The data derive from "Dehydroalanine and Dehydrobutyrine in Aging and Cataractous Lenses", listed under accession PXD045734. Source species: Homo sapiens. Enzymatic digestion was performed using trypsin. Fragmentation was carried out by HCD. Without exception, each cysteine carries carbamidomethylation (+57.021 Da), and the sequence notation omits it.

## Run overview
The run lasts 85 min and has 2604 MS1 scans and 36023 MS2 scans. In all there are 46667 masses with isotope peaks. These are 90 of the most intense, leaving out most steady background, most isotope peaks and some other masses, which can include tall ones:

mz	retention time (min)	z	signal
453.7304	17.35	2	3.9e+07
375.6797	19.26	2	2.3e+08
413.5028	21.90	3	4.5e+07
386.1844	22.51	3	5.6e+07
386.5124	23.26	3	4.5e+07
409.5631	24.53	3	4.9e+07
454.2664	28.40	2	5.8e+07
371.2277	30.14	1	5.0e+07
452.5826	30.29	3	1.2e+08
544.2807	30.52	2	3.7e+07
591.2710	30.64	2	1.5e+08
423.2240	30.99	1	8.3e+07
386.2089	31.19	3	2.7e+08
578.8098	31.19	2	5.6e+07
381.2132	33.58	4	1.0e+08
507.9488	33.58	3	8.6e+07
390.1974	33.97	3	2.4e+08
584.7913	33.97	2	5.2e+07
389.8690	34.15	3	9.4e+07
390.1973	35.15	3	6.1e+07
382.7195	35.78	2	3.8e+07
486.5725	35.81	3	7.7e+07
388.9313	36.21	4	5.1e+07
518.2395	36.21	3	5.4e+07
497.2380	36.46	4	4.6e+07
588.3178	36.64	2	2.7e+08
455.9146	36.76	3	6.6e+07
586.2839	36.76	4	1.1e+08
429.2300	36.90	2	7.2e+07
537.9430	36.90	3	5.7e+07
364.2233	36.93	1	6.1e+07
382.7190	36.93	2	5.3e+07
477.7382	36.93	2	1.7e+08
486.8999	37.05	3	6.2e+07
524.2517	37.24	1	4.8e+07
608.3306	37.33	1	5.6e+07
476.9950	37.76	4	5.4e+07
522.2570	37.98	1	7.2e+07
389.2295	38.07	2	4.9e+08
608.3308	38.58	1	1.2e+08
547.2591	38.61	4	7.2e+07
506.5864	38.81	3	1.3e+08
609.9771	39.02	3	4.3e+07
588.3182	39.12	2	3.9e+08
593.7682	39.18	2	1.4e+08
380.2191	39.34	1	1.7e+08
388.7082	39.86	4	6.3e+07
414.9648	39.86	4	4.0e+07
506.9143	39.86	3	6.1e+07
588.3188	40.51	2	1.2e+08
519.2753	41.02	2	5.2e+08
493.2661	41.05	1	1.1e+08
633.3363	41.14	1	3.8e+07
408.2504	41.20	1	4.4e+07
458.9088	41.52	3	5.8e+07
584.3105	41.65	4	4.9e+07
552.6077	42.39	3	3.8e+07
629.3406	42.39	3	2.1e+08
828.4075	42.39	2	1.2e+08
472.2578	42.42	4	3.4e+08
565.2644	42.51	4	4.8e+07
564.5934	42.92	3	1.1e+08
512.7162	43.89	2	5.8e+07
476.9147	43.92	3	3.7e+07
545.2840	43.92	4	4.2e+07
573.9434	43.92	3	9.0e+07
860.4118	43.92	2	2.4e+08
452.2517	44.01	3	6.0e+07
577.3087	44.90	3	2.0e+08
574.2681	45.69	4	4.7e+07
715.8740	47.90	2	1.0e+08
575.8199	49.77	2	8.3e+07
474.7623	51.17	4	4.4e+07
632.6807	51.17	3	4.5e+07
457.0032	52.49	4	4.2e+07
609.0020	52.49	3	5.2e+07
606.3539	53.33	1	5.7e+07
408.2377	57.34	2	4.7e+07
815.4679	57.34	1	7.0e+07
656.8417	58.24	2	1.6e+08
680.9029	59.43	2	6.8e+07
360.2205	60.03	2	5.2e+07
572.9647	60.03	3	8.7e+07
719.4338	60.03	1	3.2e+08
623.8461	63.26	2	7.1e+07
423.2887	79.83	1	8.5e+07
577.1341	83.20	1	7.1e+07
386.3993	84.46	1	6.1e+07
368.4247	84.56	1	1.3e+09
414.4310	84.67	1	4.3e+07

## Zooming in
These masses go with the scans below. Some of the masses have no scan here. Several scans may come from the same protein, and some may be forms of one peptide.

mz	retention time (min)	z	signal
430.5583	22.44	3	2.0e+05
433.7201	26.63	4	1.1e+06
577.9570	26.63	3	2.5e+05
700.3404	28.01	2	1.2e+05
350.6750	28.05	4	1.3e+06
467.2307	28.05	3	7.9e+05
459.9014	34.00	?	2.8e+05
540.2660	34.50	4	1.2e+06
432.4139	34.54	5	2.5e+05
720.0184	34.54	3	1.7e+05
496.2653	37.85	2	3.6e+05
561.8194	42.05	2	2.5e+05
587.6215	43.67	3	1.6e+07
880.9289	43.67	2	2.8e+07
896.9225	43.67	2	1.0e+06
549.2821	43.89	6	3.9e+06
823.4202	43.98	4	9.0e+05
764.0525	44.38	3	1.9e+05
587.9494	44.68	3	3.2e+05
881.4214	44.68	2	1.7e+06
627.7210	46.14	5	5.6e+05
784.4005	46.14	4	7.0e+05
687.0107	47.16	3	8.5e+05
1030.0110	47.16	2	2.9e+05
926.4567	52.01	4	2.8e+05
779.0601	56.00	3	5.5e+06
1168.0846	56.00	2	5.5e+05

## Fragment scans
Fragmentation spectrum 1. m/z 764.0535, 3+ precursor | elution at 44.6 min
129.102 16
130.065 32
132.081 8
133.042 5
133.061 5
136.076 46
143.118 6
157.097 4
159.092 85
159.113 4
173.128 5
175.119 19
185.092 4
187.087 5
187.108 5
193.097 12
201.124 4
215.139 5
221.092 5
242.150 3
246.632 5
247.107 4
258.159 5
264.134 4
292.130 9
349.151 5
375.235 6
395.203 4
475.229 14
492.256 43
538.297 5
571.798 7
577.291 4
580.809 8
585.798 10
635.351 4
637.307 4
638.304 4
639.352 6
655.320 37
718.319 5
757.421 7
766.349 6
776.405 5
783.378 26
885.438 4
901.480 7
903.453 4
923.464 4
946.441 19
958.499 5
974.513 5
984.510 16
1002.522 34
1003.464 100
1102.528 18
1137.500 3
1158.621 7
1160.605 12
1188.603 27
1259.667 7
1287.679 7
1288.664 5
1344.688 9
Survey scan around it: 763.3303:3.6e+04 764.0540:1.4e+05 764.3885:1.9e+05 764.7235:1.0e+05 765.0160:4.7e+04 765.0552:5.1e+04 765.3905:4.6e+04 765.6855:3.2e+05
Putative peptide: VSSVRVQ[Deamidated]SGTWVGYQYPGYR
Reliability: probable, 95%
Source protein: Beta-crystallin B2 (CRYBB2, P43320)
Peak labels: 175.119: y1+ | 395.203: y3+ | 492.256: y4+ | 246.632: y4++ | 655.320: y5+ | 783.378: y6+ | 946.441: y7+ | 1003.464: y8+ | 1102.528: y9+ | 187.108: b2+ | 757.421: b7+ | 901.480: b9+ | 1002.522: b10+ | 1188.603: b11+ | 1287.679: b12+ | 1344.688: b13+ | 475.229: y4-NH3+ | 766.349: y6-NH3+ | 984.510: b10-H2O+ | 585.798: b11-H2O++ | 159.113: a2+ | 1160.605: a11+ | 1259.667: a12+ | 129.102: internal-VG-CO | 157.097: internal-VG | 193.097: internal-GY-CO | 221.092: internal-GY | 264.134: internal-YQ-CO | 292.130: internal-YQ | 349.151: internal-GYQ | 136.076: Y immonium | 159.092: W immonium

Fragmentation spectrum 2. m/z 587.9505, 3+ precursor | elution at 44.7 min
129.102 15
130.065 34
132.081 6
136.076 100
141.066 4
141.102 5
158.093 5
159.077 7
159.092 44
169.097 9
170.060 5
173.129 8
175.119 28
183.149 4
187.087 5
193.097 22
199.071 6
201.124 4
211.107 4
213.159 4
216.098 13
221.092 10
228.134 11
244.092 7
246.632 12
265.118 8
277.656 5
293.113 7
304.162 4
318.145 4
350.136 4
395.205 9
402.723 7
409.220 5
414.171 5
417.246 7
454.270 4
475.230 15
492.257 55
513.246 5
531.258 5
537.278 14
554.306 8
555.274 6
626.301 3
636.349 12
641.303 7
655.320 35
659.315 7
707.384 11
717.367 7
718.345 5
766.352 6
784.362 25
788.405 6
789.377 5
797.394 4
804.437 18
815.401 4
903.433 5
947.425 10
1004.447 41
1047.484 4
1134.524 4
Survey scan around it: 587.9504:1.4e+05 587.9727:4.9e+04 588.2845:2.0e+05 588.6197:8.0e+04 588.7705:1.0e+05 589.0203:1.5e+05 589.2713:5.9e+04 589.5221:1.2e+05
Compared with scan 1, this peptide measures about 528.31 Da lighter. Recurring here: that scan's y1+, y3+, y4+, y4++ and y5+.
Putative peptide: VQSGTWVGYQ[Deamidated]YPGYR
Reliability: confident, 99%
Source protein: Beta-crystallin B2 (CRYBB2, P43320)
Peak labels: 175.119: y1+ | 395.205: y3+ | 492.257: y4+ | 246.632: y4++ | 655.320: y5+ | 784.362: y6+ | 947.425: y7+ | 1004.447: y8+ | 228.134: b2+ | 659.315: b6+ | 815.401: b8+ | 158.093: y1-NH3+ | 475.230: y4-NH3+ | 211.107: b2-NH3+ | 641.303: b6-H2O+ | 797.394: b8-H2O+ | 141.066: internal-GT-H2O | 159.077: internal-GT | 193.097: internal-GY-CO | 216.098: internal-QS | 221.092: internal-GY | 265.118: internal-YQ[Deamidated]-CO | 293.113: internal-YQ[Deamidated] | 318.145: internal-YPG | 350.136: internal-GYQ[Deamidated] | 136.076: Y immonium | 159.092: W immonium

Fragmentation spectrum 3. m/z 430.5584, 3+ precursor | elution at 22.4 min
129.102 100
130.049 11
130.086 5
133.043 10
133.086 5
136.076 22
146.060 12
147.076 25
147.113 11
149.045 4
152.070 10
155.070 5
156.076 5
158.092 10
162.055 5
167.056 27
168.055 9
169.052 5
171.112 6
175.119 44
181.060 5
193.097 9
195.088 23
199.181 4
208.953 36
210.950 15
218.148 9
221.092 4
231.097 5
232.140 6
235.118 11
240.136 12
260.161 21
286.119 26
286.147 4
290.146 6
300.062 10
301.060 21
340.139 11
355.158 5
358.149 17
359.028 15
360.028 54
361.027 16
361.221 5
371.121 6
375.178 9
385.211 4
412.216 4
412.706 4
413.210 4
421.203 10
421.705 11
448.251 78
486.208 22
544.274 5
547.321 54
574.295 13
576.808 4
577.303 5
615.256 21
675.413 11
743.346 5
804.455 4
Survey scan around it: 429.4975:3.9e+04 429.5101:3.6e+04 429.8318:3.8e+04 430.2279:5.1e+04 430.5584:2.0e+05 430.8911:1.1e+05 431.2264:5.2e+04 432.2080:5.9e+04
Putative peptide: HGYQEKVSSVR
Reliability: confident, 99%
Source protein: Beta-crystallin B2 (CRYBB2, P43320)
Peak labels: 175.119: y1+ | 361.221: y3+ | 448.251: y4+ | 547.321: y5+ | 675.413: y6+ | 804.455: y7+ | 576.808: y10++ | 195.088: b2+ | 358.149: b3+ | 486.208: b4+ | 615.256: b5+ | 743.346: b6+ | 421.705: b7++ | 158.092: y1-NH3+ | 340.139: b3-H2O+ | 412.706: b7-H2O++ | 136.076: Y immonium | 413.210: b7-H2O++ 13C

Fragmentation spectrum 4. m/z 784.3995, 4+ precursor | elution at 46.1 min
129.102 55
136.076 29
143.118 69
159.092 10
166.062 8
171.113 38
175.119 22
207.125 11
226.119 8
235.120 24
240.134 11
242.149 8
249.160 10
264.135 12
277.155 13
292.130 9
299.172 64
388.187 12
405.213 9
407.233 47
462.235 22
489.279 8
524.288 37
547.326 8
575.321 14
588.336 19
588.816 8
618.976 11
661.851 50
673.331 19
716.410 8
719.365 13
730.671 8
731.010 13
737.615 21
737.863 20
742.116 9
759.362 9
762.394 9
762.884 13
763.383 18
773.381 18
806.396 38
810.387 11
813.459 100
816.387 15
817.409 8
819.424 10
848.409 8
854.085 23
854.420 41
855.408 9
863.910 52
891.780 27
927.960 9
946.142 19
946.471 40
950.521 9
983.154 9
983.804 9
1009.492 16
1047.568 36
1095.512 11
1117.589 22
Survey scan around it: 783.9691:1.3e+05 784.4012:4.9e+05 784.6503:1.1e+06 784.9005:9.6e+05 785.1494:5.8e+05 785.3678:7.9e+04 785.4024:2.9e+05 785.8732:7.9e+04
Putative peptide: GLQYLLEKGDYKDSSDFGAPHPQVQSVR
Reliability: confident, 99%
Source protein: Beta-crystallin B2 (CRYBB2, P43320)
Peak labels: 175.119: y1+ | 489.279: y4+ | 716.410: y6+ | 813.459: y7+ | 407.233: y7++ | 950.521: y8+ | 1047.568: y9+ | 524.288: y9++ | 661.851: y12++ | 719.365: y13++ | 762.884: y14++ | 806.396: y15++ | 863.910: y16++ | 927.960: y17++ | 618.976: y17+++ | 1009.492: y18++ | 673.331: y18+++ | 1095.512: y20++ | 730.671: y20+++ | 773.381: y21+++ | 816.387: y22+++ | 854.085: y23+++ | 891.780: y24+++ | 946.142: y25+++ | 171.113: b2+ | 299.172: b3+ | 462.235: b4+ | 575.321: b5+ | 1117.589: b10+ | 762.394: b13++ | 143.118: a2+ | 547.326: a5+ | 207.125: internal-PH-CO | 226.119: internal-PQ | 235.120: internal-PH | 242.149: internal-LQ | 249.160: internal-YL-CO | 264.135: internal-QY-CO | 277.155: internal-YL | 292.130: internal-QY | 405.213: internal-LQY | 136.076: Y immonium | 731.010: y20+++ 13C | 763.383: y14++ 13C | 854.420: y23+++ 13C | 946.471: y25+++ 13C

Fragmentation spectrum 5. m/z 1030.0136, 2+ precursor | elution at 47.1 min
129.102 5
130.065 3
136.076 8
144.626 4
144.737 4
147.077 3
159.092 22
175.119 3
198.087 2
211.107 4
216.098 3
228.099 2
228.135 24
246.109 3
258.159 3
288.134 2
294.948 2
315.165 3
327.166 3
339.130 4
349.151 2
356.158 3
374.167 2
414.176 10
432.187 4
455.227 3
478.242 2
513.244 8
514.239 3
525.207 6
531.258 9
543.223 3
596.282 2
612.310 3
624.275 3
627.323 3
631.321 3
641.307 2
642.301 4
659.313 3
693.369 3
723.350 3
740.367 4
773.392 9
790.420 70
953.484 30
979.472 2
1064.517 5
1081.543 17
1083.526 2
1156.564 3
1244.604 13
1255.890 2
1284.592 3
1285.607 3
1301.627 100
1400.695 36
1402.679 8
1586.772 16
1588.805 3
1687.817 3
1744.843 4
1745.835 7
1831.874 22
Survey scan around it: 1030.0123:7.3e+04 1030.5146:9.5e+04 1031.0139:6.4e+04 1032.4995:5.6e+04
Against scan 2, the neutral mass is about 297.18 Da heavier. Shared peaks include that scan's b2+ and b6+. Shifted by that mass: that scan's y6+ to 1081.543 (y9+ here), y7+ to 1244.604 (y10+ here), y8+ to 1301.627 (y11+ here).
Putative peptide: VQSGTWVGYQYPGYRGLQ
Reliability: confident, 99%
Source protein: Beta-crystallin B2 (CRYBB2, P43320)
Peak labels: 147.077: y1+ | 693.369: y6+ | 790.420: y7+ | 953.484: y8+ | 1081.543: y9+ | 1244.604: y10+ | 1301.627: y11+ | 1400.695: y12+ | 1586.772: y13+ | 1687.817: y14+ | 1744.843: y15+ | 1831.874: y16+ | 228.135: b2+ | 315.165: b3+ | 659.313: b6+ | 773.392: y7-NH3+ | 1064.517: y9-NH3+ | 1284.592: y11-NH3+ | 211.107: b2-NH3+ | 455.227: b5-H2O+ | 641.307: b6-H2O+ | 740.367: b7-H2O+ | 631.321: a6+ | 198.087: internal-QS-H2O | 216.098: internal-QS | 228.099: internal-SGT-H2O | 246.109: internal-SGT | 288.134: internal-TW | 349.151: internal-GYQ | 374.167: internal-QSGT | 432.187: internal-SGTW | 136.076: Y immonium | 159.092: W immonium | 1745.835: y15+ 13C

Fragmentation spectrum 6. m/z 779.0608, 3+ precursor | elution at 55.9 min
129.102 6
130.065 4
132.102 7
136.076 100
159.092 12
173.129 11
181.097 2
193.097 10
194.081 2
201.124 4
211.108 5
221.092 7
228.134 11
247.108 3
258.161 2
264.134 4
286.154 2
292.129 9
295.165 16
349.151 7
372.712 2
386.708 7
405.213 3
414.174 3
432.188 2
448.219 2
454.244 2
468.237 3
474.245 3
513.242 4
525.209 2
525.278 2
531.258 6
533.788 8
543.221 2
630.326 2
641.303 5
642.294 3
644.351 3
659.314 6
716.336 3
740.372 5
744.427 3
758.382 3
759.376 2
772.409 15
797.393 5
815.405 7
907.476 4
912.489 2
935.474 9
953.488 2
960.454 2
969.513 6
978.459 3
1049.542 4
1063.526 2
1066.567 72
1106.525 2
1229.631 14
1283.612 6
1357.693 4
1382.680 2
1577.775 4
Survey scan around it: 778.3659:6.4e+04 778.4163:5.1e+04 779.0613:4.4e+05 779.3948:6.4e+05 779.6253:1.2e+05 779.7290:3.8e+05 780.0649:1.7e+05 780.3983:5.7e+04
Against scan 5, this peptide measures about 276.15 Da heavier. Shared peaks include that scan's b2+ and b6+. Shifted by that mass: scan 5's y6+ to 969.513 (y8+ here), y7+ to 1066.567 (y9+ here), y8+ to 1229.631 (y10+ here), y9+ to 1357.693 (y11+ here), y11+ to 1577.775 (y13+ here).
Putative peptide: VQSGTWVGYQYPGYRGLQYL
Reliability: confident, 99%
Source protein: Beta-crystallin B2 (CRYBB2, P43320)
Peak labels: 132.102: y1+ | 295.165: y2+ | 912.489: y7+ | 969.513: y8+ | 1066.567: y9+ | 533.788: y9++ | 1229.631: y10+ | 1357.693: y11+ | 1577.775: y13+ | 228.134: b2+ | 659.314: b6+ | 758.382: b7+ | 815.405: b8+ | 978.459: b9+ | 1106.525: b10+ | 405.213: y3-H2O+ | 1049.542: y9-NH3+ | 525.278: y9-NH3++ | 211.108: b2-NH3+ | 641.303: b6-H2O+ | 642.294: b6-NH3+ | 740.372: b7-H2O+ | 797.393: b8-H2O+ | 960.454: b9-H2O+ | 193.097: internal-GY-CO | 221.092: internal-GY | 258.161: internal-WV-CO | 264.134: internal-YQ-CO | 286.154: internal-WV | 292.129: internal-YQ | 349.151: internal-GYQ | 432.188: internal-SGTW | 448.219: internal-VGYQ | 474.245: internal-PGYR | 644.351: internal-PGYRGL | 136.076: Y immonium | 159.092: W immonium

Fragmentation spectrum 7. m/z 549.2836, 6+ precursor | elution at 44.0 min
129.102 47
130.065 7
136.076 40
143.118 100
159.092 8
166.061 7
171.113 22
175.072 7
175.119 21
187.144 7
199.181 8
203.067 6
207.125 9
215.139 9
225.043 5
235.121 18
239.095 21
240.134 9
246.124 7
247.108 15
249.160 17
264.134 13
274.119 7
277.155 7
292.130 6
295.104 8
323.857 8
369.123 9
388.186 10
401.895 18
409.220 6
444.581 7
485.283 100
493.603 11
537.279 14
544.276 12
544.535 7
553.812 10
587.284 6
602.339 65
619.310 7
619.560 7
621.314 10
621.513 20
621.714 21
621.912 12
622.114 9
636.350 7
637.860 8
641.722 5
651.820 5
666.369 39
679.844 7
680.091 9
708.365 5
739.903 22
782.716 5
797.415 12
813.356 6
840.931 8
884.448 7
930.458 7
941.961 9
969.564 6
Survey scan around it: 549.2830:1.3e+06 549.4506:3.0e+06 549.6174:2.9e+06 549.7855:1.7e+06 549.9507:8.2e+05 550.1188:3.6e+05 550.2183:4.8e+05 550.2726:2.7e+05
Against scan 4, this peptide measures about 156.09 Da heavier. Recurring here: scan 4's b2+ and y1+. Moved by the same mass, divided by the ion's charge: that scan's y7+ to 969.564 (y8+ here), y7++ to 485.283 (y8++ here), y9++ to 602.339 (y10++ here), y12++ to 739.903 (y13++ here), y13++ to 797.415 (y14++ here).
Putative peptide: GLQYLLEKGDYKDSSDFGAPHPQVQSVRR
Reliability: probable, 90%
Source protein: Beta-crystallin B2 (CRYBB2, P43320)
Peak labels: 175.119: y1+ | 969.564: y8+ | 485.283: y8++ | 323.857: y8+++ | 553.812: y9++ | 602.339: y10++ | 401.895: y10+++ | 637.860: y11++ | 666.369: y12++ | 444.581: y12+++ | 739.903: y13++ | 493.603: y13+++ | 797.415: y14++ | 840.931: y15++ | 884.448: y16++ | 941.961: y17++ | 782.716: y21+++ | 171.113: b2+ | 143.118: a2+ | 175.072: internal-SS | 203.067: internal-DS | 207.125: internal-PH-CO | 235.121: internal-PH | 249.160: internal-YL-CO | 264.134: internal-QY-CO | 277.155: internal-YL | 292.130: internal-QY | 136.076: Y immonium

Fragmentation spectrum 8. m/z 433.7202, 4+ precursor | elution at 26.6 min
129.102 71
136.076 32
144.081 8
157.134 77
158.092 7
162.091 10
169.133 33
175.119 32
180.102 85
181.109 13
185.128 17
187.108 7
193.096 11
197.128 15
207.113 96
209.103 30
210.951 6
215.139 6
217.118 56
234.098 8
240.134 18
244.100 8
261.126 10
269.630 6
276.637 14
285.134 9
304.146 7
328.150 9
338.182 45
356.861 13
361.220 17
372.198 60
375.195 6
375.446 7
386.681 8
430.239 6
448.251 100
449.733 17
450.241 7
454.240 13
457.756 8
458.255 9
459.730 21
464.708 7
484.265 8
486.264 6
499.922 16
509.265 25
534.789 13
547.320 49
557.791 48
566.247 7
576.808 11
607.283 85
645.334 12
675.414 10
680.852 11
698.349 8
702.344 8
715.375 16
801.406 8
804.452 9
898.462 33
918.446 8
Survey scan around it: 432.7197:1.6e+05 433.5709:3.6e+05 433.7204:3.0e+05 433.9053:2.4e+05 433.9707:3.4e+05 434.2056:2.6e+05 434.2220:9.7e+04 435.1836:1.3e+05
Relative to scan 3, the neutral mass is about 442.20 Da heavier. Recurring here: scan 3's y1+, y3+, y4+, y5+, y6+, y7+ and y10++.
Putative peptide: SFHAHGYQEKVSSVR
Reliability: confident, 99%
Source protein: Beta-crystallin B2 (CRYBB2, P43320)
Peak labels: 175.119: y1+ | 361.220: y3+ | 448.251: y4+ | 547.320: y5+ | 675.414: y6+ | 804.452: y7+ | 576.808: y10++ | 645.334: y11++ | 680.852: y12++ | 454.240: y12+++ | 499.922: y13+++ | 375.195: y13++++ | 464.708: b8++ | 158.092: y1-NH3+ | 430.239: y4-H2O+ | 457.756: y8-H2O++ | 207.113: a2+ | 136.076: Y immonium | 375.446: y13++++ 13C

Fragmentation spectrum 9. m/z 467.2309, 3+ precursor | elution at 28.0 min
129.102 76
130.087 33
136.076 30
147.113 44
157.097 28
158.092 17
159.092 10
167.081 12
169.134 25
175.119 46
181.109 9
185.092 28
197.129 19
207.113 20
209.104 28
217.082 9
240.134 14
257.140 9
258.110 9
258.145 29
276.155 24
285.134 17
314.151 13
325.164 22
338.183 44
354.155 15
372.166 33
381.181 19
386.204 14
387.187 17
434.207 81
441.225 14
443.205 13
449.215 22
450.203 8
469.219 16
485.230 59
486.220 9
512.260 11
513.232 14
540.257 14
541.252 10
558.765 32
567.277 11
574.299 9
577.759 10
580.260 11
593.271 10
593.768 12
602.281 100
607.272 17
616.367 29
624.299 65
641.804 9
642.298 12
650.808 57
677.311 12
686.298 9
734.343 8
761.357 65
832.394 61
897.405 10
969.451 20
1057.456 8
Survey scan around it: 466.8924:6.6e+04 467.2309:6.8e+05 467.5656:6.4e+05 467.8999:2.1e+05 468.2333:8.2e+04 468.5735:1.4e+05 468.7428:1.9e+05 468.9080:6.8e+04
Putative peptide: VPSFHAHGYQEK
Reliability: confident, 99%
Source protein: Beta-crystallin B2 (CRYBB2, P43320)
Peak labels: 147.113: y1+ | 276.155: y2+ | 567.277: y4+ | 624.299: y5+ | 761.357: y6+ | 381.181: y6++ | 832.394: y7+ | 969.451: y8+ | 485.230: y8++ | 558.765: y9++ | 602.281: y10++ | 650.808: y11++ | 434.207: y11+++ | 197.129: b2+ | 129.102: y1-H2O+ | 130.087: y1-NH3+ | 258.145: y2-H2O+ | 386.204: y3-H2O+ | 387.187: y3-NH3+ | 607.272: y5-NH3+ | 593.271: y10-H2O++ | 593.768: y10-NH3++ | 641.804: y11-H2O++ | 642.298: y11-NH3++ | 169.134: a2+ | 157.097: internal-PS-CO | 167.081: internal-PS-H2O | 181.109: internal-HA-CO | 185.092: internal-PS | 209.104: internal-HA | 257.140: internal-FH-CO | 258.110: internal-QE | 285.134: internal-FH | 354.155: internal-SFH-H2O | 372.166: internal-SFH | 443.205: internal-SFHA | 469.219: internal-PSFH | 540.257: internal-PSFHA | 677.311: internal-PSFHAH | 136.076: Y immonium

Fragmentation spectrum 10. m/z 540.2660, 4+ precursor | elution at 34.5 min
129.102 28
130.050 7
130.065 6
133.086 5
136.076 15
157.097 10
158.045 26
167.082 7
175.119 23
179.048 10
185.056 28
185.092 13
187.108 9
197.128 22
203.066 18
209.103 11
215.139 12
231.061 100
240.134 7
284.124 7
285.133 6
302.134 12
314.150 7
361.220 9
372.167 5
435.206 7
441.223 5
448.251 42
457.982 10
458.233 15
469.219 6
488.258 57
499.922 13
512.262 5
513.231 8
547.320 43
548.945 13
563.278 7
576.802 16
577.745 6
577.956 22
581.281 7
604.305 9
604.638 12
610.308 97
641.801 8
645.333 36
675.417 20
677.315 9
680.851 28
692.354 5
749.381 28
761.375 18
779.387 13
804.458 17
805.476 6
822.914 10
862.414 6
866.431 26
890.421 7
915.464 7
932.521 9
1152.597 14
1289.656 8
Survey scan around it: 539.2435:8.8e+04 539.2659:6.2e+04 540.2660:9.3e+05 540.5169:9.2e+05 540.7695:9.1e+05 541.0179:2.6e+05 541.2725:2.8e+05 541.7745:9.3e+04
Against scan 8, the neutral mass is about 426.18 Da heavier. The peaks in common include scan 8's y4+, y5+, y6+, y7+, y10++, y11++, y12++ and y13+++.
Putative peptide: DDVPSFHAHGYQEKVSSVR
Reliability: confident, 99%
Source protein: Beta-crystallin B2 (CRYBB2, P43320)
Peak labels: 175.119: y1+ | 361.220: y3+ | 448.251: y4+ | 547.320: y5+ | 675.417: y6+ | 804.458: y7+ | 932.521: y8+ | 1152.597: y10+ | 576.802: y10++ | 1289.656: y11+ | 645.333: y11++ | 680.851: y12++ | 749.381: y13++ | 499.922: y13+++ | 822.914: y14++ | 548.945: y14+++ | 866.431: y15++ | 577.956: y15+++ | 610.308: y16+++ | 457.982: y16++++ | 231.061: b2+ | 203.066: a2+ | 302.134: a3+ | 157.097: internal-PS-CO | 167.082: internal-PS-H2O | 185.092: internal-PS | 187.108: internal-VS | 197.128: internal-VP | 209.103: internal-HA | 285.133: internal-FH | 372.167: internal-SFH | 469.219: internal-PSFH | 677.315: internal-PSFHAH | 136.076: Y immonium | 458.233: y16++++ 13C

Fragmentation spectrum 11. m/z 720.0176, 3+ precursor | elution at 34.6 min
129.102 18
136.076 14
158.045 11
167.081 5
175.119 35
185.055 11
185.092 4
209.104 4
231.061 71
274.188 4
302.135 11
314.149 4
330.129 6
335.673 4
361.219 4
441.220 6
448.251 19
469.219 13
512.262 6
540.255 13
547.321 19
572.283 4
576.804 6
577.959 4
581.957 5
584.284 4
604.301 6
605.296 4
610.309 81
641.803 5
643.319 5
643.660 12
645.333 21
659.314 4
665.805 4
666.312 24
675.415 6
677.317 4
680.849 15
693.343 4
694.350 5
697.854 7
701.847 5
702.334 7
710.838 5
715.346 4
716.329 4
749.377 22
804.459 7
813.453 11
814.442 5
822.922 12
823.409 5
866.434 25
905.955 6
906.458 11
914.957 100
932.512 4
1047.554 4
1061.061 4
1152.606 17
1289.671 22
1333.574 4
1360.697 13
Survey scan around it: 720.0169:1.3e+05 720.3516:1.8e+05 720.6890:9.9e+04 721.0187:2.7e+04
Same neutral mass as scan 10, at another charge and at about the same time. Shared peaks include scan 10's y10++, y11+, y11++, y12++, y13++, y14++, y15++ and y16+++.
Putative peptide: DDVPSFHAHGYQEKVSSVR
Reliability: confident, 99%
Source protein: Beta-crystallin B2 (CRYBB2, P43320)
Peak labels: 175.119: y1+ | 274.188: y2+ | 361.219: y3+ | 448.251: y4+ | 547.321: y5+ | 675.415: y6+ | 804.459: y7+ | 932.512: y8+ | 1152.606: y10+ | 576.804: y10++ | 1289.671: y11+ | 645.333: y11++ | 1360.697: y12+ | 680.849: y12++ | 749.377: y13++ | 822.922: y14++ | 866.434: y15++ | 914.957: y16++ | 610.309: y16+++ | 231.061: b2+ | 330.129: b3+ | 905.955: y16-H2O++ | 302.135: a3+ | 167.081: internal-PS-H2O | 185.092: internal-PS | 209.104: internal-HA | 469.219: internal-PSFH | 540.255: internal-PSFHA | 677.317: internal-PSFHAH | 136.076: Y immonium | 906.458: y16-H2O++ 13C

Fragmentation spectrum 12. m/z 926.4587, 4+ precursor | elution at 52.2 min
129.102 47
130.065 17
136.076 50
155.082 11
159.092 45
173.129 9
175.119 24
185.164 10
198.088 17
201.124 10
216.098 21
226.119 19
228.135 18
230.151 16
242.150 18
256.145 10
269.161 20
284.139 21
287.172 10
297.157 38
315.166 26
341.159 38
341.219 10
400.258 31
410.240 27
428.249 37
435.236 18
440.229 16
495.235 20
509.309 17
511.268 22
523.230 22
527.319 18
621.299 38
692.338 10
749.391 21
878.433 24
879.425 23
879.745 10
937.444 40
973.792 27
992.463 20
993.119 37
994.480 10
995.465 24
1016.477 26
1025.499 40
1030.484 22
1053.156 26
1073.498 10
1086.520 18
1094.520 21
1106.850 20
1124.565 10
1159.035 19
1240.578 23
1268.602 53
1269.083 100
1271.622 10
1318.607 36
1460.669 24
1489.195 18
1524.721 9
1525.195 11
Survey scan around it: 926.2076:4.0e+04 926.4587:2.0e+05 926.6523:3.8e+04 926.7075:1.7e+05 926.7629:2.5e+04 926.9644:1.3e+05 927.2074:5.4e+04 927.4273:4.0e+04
Putative peptide: AGSVLVQAGPWVGYEQANCKGEQ[Deamidated]FVFEKGEYPR picked at isotope +1
Reliability: likely, 75%
Also possible: AGSVLVQ[Deamidated]AGPWVGYEQAN[Deamidated]CKGEQFVFEKGEYPR (unlikely, 5%)
Source protein: Beta-crystallin B2 (CRYBB2, P43320)
Peak labels under the best match: 175.119: y1+ | 435.236: y3+ | 621.299: y5+ | 749.391: y6+ | 878.433: y7+ | 1025.499: y8+ | 1124.565: y9+ | 1271.622: y10+ | 1030.484: y17++ | 1094.520: y18++ | 1159.035: y19++ | 1240.578: y20++ | 1269.083: y21++ | 1318.607: y22++ | 879.425: y22+++ | 973.792: y24+++ | 1016.477: y26+++ | 216.098: b3+ | 315.166: b4+ | 428.249: b5+ | 527.319: b6+ | 692.338: y11-NH3++ | 198.088: b3-H2O+ | 297.157: b4-H2O+ | 410.240: b5-H2O+ | 509.309: b6-H2O+ | 287.172: a4+ | 400.258: a5+ | 155.082: internal-GP | 226.119: internal-AGP | 228.135: internal-VQ | 256.145: internal-PW-CO | 284.139: internal-PW | 341.159: internal-GPW | 341.219: internal-LVQ | 440.229: internal-GPWV | 136.076: Y immonium | 159.092: W immonium

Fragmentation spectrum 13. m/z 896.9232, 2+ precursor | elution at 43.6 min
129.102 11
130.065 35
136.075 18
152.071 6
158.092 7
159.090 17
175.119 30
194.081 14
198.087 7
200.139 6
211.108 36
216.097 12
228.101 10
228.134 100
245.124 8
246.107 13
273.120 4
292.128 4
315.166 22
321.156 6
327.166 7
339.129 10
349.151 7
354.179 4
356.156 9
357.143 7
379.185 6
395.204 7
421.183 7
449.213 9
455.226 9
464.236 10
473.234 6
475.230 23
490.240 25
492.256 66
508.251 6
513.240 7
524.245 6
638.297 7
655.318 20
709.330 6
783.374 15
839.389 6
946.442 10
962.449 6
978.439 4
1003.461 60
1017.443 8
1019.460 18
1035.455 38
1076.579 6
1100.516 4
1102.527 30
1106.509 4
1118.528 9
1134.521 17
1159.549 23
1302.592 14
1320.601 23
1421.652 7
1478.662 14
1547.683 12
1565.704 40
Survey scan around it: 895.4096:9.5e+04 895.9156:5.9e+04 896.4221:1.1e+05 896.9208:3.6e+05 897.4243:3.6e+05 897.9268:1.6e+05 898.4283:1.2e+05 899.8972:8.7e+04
Compared with scan 2, the neutral mass is about 31.00 Da heavier. Recurring here: that scan's b2+, y1+, y3+, y4+ and y5+.
Putative peptide: VQSGTW[Dioxidation]VGYQYPGYR
Reliability: likely, 70%
Source protein: Beta-crystallin B2 (CRYBB2, P43320), if the peptide is right
Peak labels: 175.119: y1+ | 395.204: y3+ | 492.256: y4+ | 655.318: y5+ | 783.374: y6+ | 946.442: y7+ | 1003.461: y8+ | 1102.527: y9+ | 1320.601: y10+ | 1421.652: y11+ | 1478.662: y12+ | 1565.704: y13+ | 228.134: b2+ | 315.166: b3+ | 473.234: b5+ | 158.092: y1-NH3+ | 321.156: y2-NH3+ | 475.230: y4-NH3+ | 638.297: y5-NH3+ | 1547.683: y13-H2O+ | 211.108: b2-NH3+ | 354.179: b4-H2O+ | 455.226: b5-H2O+ | 200.139: a2+ | 198.087: internal-QS-H2O | 216.097: internal-QS | 246.107: internal-SGT | 273.120: internal-QSG | 292.128: internal-YQ | 349.151: internal-GYQ | 136.075: Y immonium | 159.090: W immonium

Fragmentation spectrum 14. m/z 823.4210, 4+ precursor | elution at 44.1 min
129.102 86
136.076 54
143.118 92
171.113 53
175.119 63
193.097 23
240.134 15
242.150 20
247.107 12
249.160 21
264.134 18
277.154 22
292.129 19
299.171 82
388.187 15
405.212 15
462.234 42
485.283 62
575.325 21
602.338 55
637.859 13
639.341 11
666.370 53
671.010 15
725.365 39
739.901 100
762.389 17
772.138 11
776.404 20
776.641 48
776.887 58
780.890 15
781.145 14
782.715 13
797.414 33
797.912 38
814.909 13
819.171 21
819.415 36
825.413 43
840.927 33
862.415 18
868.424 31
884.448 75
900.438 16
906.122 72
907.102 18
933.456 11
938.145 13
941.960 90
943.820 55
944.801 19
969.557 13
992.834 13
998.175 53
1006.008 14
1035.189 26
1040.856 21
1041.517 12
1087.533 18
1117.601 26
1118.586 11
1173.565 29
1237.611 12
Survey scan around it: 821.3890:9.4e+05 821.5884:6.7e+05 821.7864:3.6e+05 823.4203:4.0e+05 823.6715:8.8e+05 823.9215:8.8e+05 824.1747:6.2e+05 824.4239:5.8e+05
Same neutral mass as scan 7, at another charge and at about the same time. Recurring here: that scan's y11++, y12++, y13++, y14++, y15++, y16++, y17++ and y21+++.
Putative peptide: GLQYLLEKGDYKDSSDFGAPHPQVQSVRR
Reliability: confident, 99%
Source protein: Beta-crystallin B2 (CRYBB2, P43320)
Peak labels: 175.119: y1+ | 969.557: y8+ | 485.283: y8++ | 602.338: y10++ | 637.859: y11++ | 666.370: y12++ | 739.901: y13++ | 797.414: y14++ | 840.927: y15++ | 884.448: y16++ | 941.960: y17++ | 1006.008: y18++ | 671.010: y18+++ | 1087.533: y19++ | 725.365: y19+++ | 1173.565: y21++ | 782.715: y21+++ | 1237.611: y22++ | 825.413: y22+++ | 868.424: y23+++ | 906.122: y24+++ | 943.820: y25+++ | 998.175: y26+++ | 1040.856: y27+++ | 780.890: y27++++ | 171.113: b2+ | 299.171: b3+ | 462.234: b4+ | 575.325: b5+ | 1117.601: b10+ | 762.389: b13++ | 933.456: y17-NH3++ | 143.118: a2+ | 819.171: precursor-NH3++++ | 242.150: internal-LQ | 249.160: internal-YL-CO | 264.134: internal-QY-CO | 277.154: internal-YL | 292.129: internal-QY | 405.212: internal-LQY | 639.341: internal-PQVQSV | 136.076: Y immonium | 781.145: y27++++ 13C | 797.912: y14++ 13C | 819.415: precursor-NH3++++ 13C

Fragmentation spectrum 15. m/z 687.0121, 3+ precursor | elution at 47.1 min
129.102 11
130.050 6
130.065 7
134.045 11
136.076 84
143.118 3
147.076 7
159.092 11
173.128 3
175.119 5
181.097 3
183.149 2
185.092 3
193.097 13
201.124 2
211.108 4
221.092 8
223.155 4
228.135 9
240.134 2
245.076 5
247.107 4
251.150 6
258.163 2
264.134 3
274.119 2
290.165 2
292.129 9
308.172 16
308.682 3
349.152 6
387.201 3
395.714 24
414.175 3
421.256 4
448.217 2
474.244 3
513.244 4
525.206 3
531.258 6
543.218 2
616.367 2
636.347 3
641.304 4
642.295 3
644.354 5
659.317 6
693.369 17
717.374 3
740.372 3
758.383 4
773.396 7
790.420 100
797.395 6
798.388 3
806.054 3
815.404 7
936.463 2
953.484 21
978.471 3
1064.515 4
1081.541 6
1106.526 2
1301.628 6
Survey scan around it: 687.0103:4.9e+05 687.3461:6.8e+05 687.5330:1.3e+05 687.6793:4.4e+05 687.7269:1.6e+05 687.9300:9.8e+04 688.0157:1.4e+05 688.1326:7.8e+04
The same neutral mass as scan 5, at another charge and at about the same time. Shared peaks include that scan's b2+, b6+, y1+, y6+, y7+, y8+, y9+ and y11+.
Putative peptide: VQSGTWVGYQYPGYRGLQ
Reliability: confident, 99%
Source protein: Beta-crystallin B2 (CRYBB2, P43320)
Peak labels: 147.076: y1+ | 636.347: y5+ | 693.369: y6+ | 790.420: y7+ | 395.714: y7++ | 953.484: y8+ | 1081.541: y9+ | 1301.628: y11+ | 228.135: b2+ | 659.317: b6+ | 758.383: b7+ | 815.404: b8+ | 978.471: b9+ | 1106.526: b10+ | 130.050: y1-NH3+ | 773.396: y7-NH3+ | 387.201: y7-NH3++ | 936.463: y8-NH3+ | 1064.515: y9-NH3+ | 211.108: b2-NH3+ | 641.304: b6-H2O+ | 642.295: b6-NH3+ | 740.372: b7-H2O+ | 797.395: b8-H2O+ | 193.097: internal-GY-CO | 221.092: internal-GY | 264.134: internal-YQ-CO | 292.129: internal-YQ | 349.152: internal-GYQ | 448.217: internal-VGYQ | 474.244: internal-PGYR | 644.354: internal-PGYRGL | 136.076: Y immonium | 159.092: W immonium

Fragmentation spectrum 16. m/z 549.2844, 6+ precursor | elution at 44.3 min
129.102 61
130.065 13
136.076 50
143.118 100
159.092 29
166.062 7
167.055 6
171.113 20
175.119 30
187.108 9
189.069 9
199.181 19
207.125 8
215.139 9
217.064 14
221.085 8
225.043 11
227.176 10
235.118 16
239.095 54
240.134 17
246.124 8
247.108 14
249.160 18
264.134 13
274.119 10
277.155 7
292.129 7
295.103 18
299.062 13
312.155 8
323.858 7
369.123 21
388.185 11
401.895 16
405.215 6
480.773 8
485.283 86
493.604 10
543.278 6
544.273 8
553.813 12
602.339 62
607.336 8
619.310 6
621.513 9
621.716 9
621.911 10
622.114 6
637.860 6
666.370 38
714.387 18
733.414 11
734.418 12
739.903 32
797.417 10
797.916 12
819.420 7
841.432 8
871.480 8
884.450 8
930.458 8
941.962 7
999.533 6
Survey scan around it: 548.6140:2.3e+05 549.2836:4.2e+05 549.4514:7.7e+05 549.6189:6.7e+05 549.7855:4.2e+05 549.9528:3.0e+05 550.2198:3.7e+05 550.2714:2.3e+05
The same precursor as scan 7 and at about the same time. Shared peaks include scan 7's y10+++, y11++, y12++, y13++, y13+++, y14++, y16++ and y17++.
Putative peptide: GLQYLLEKGDYKDSSDFGAPHPQVQSVRR
Reliability: probable, 90%
Source protein: Beta-crystallin B2 (CRYBB2, P43320)
Peak labels: 175.119: y1+ | 485.283: y8++ | 323.858: y8+++ | 553.813: y9++ | 602.339: y10++ | 401.895: y10+++ | 637.860: y11++ | 666.370: y12++ | 739.903: y13++ | 493.604: y13+++ | 797.417: y14++ | 884.450: y16++ | 941.962: y17++ | 171.113: b2+ | 143.118: a2+ | 187.108: internal-SV | 199.181: internal-LL-CO | 207.125: internal-PH-CO | 227.176: internal-LL | 235.118: internal-PH | 249.160: internal-YL-CO | 264.134: internal-QY-CO | 277.155: internal-YL | 292.129: internal-QY | 405.215: internal-LQY | 136.076: Y immonium | 797.916: y14++ 13C

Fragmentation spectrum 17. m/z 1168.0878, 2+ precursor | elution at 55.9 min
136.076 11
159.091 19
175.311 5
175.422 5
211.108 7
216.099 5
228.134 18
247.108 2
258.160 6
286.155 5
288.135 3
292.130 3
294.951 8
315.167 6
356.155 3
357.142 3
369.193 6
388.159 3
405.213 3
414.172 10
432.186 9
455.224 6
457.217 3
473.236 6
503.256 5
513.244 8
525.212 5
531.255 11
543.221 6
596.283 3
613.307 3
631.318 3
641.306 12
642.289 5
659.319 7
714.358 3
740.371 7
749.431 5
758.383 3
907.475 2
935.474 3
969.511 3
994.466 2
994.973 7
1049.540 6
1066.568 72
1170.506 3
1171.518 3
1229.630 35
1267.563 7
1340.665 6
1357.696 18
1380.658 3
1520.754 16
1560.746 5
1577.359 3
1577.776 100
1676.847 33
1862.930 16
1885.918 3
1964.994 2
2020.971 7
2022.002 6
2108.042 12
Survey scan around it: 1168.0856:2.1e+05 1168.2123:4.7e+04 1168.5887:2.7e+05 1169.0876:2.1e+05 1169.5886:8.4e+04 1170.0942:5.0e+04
The same neutral mass as scan 6, in a different charge state and at about the same time. Shared peaks include that scan's b2+, b6+, b7+, y8+, y9+, y10+, y11+ and y13+.
Putative peptide: VQSGTWVGYQYPGYRGLQYL
Reliability: confident, 99%
Source protein: Beta-crystallin B2 (CRYBB2, P43320)
Peak labels: 749.431: y6+ | 969.511: y8+ | 1066.568: y9+ | 1229.630: y10+ | 1357.696: y11+ | 1520.754: y12+ | 1577.776: y13+ | 1676.847: y14+ | 1862.930: y15+ | 2108.042: y18+ | 228.134: b2+ | 315.167: b3+ | 473.236: b5+ | 659.319: b6+ | 758.383: b7+ | 405.213: y3-H2O+ | 1049.540: y9-NH3+ | 1340.665: y11-NH3+ | 1560.746: y13-NH3+ | 211.108: b2-NH3+ | 455.224: b5-H2O+ | 641.306: b6-H2O+ | 642.289: b6-NH3+ | 740.371: b7-H2O+ | 631.318: a6+ | 216.099: internal-QS | 258.160: internal-WV-CO | 286.155: internal-WV | 288.135: internal-TW | 292.130: internal-YQ | 432.186: internal-SGTW | 136.076: Y immonium | 159.091: W immonium

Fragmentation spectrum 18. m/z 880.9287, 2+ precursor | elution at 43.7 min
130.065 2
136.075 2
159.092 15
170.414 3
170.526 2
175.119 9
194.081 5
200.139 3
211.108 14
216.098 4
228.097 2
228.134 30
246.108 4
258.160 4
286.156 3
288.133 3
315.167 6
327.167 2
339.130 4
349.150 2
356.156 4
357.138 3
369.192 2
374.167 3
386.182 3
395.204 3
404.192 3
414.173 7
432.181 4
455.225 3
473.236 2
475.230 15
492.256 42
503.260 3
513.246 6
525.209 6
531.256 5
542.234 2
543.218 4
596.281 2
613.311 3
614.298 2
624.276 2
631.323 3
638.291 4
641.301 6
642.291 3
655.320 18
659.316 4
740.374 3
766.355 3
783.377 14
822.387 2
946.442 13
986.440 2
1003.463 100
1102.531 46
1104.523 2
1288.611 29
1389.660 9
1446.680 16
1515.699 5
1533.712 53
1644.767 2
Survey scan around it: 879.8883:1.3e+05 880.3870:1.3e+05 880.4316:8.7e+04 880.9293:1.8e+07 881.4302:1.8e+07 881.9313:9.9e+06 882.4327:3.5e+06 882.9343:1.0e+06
Compared with scan 2, this peptide measures about 0.99 Da lighter. Shared peaks include scan 2's b2+, b6+, y1+, y3+, y4+ and y5+. Moved by the same mass: that scan's y6+ to 783.377, y7+ to 946.442, y8+ to 1003.463.
Putative peptide: VQSGTWVGYQYPGYR
Reliability: confident, 99%
Source protein: Beta-crystallin B2 (CRYBB2, P43320)
Peak labels: 175.119: y1+ | 395.204: y3+ | 492.256: y4+ | 655.320: y5+ | 783.377: y6+ | 946.442: y7+ | 1003.463: y8+ | 1102.531: y9+ | 1288.611: y10+ | 1389.660: y11+ | 1446.680: y12+ | 1533.712: y13+ | 228.134: b2+ | 315.167: b3+ | 473.236: b5+ | 659.316: b6+ | 475.230: y4-NH3+ | 638.291: y5-NH3+ | 766.355: y6-NH3+ | 986.440: y8-NH3+ | 1515.699: y13-H2O+ | 822.387: y14-H2O++ | 211.108: b2-NH3+ | 455.225: b5-H2O+ | 641.301: b6-H2O+ | 642.291: b6-NH3+ | 740.374: b7-H2O+ | 200.139: a2+ | 631.323: a6+ | 216.098: internal-QS | 228.097: internal-SGT-H2O | 246.108: internal-SGT | 258.160: internal-WV-CO | 286.156: internal-WV | 288.133: internal-TW | 349.150: internal-GYQ | 374.167: internal-QSGT | 136.075: Y immonium | 159.092: W immonium

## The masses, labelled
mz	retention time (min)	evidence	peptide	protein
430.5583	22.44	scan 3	HGYQEKVSSVR	CRYBB2
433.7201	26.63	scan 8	SFHAHGYQEKVSSVR	CRYBB2
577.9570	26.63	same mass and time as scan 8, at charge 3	SFHAHGYQEKVSSVR	CRYBB2
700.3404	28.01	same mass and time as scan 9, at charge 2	VPSFHAHGYQEK	CRYBB2
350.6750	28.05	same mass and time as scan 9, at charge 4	VPSFHAHGYQEK	CRYBB2
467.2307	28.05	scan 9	VPSFHAHGYQEK	CRYBB2
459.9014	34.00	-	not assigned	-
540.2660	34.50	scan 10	DDVPSFHAHGYQEKVSSVR	CRYBB2
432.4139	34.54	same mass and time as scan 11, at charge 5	DDVPSFHAHGYQEKVSSVR	CRYBB2
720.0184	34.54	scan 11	DDVPSFHAHGYQEKVSSVR	CRYBB2
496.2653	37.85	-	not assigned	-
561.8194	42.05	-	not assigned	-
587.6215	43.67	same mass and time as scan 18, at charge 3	VQSGTWVGYQYPGYR	CRYBB2
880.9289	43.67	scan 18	VQSGTWVGYQYPGYR	CRYBB2
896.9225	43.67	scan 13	VQSGTW[Dioxidation]VGYQYPGYR (uncertain)	CRYBB2, if the peptide is right
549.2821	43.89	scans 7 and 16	GLQYLLEKGDYKDSSDFGAPHPQVQSVRR	CRYBB2
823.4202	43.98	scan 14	GLQYLLEKGDYKDSSDFGAPHPQVQSVRR	CRYBB2
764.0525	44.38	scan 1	VSSVRVQ[Deamidated]SGTWVGYQYPGYR	CRYBB2
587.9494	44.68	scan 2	VQSGTWVGYQ[Deamidated]YPGYR	CRYBB2
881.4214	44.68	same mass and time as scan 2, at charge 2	VQSGTWVGYQ[Deamidated]YPGYR	CRYBB2
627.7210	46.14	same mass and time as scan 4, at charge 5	GLQYLLEKGDYKDSSDFGAPHPQVQSVR	CRYBB2
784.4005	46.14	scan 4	GLQYLLEKGDYKDSSDFGAPHPQVQSVR	CRYBB2
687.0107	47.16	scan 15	VQSGTWVGYQYPGYRGLQ	CRYBB2
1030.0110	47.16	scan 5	VQSGTWVGYQYPGYRGLQ	CRYBB2
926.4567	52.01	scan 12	AGSVLVQAGPWVGYEQANCKGEQ[Deamidated]FVFEKGEYPR picked at isotope +1 (modification uncertain)	CRYBB2
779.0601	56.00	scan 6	VQSGTWVGYQYPGYRGLQYL	CRYBB2
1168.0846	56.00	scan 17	VQSGTWVGYQYPGYRGLQYL	CRYBB2

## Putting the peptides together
- Scans 1, 2, 3, 4, 5, 6, 7, 8, 9, 10, 11, 12, 14, 15, 16, 17 and 18: 11 peptides of Beta-crystallin B2 (CRYBB2, P43320). These scans cover residues 49-81 and 127-189 of its 205 residues. Scan 13 may belong here too.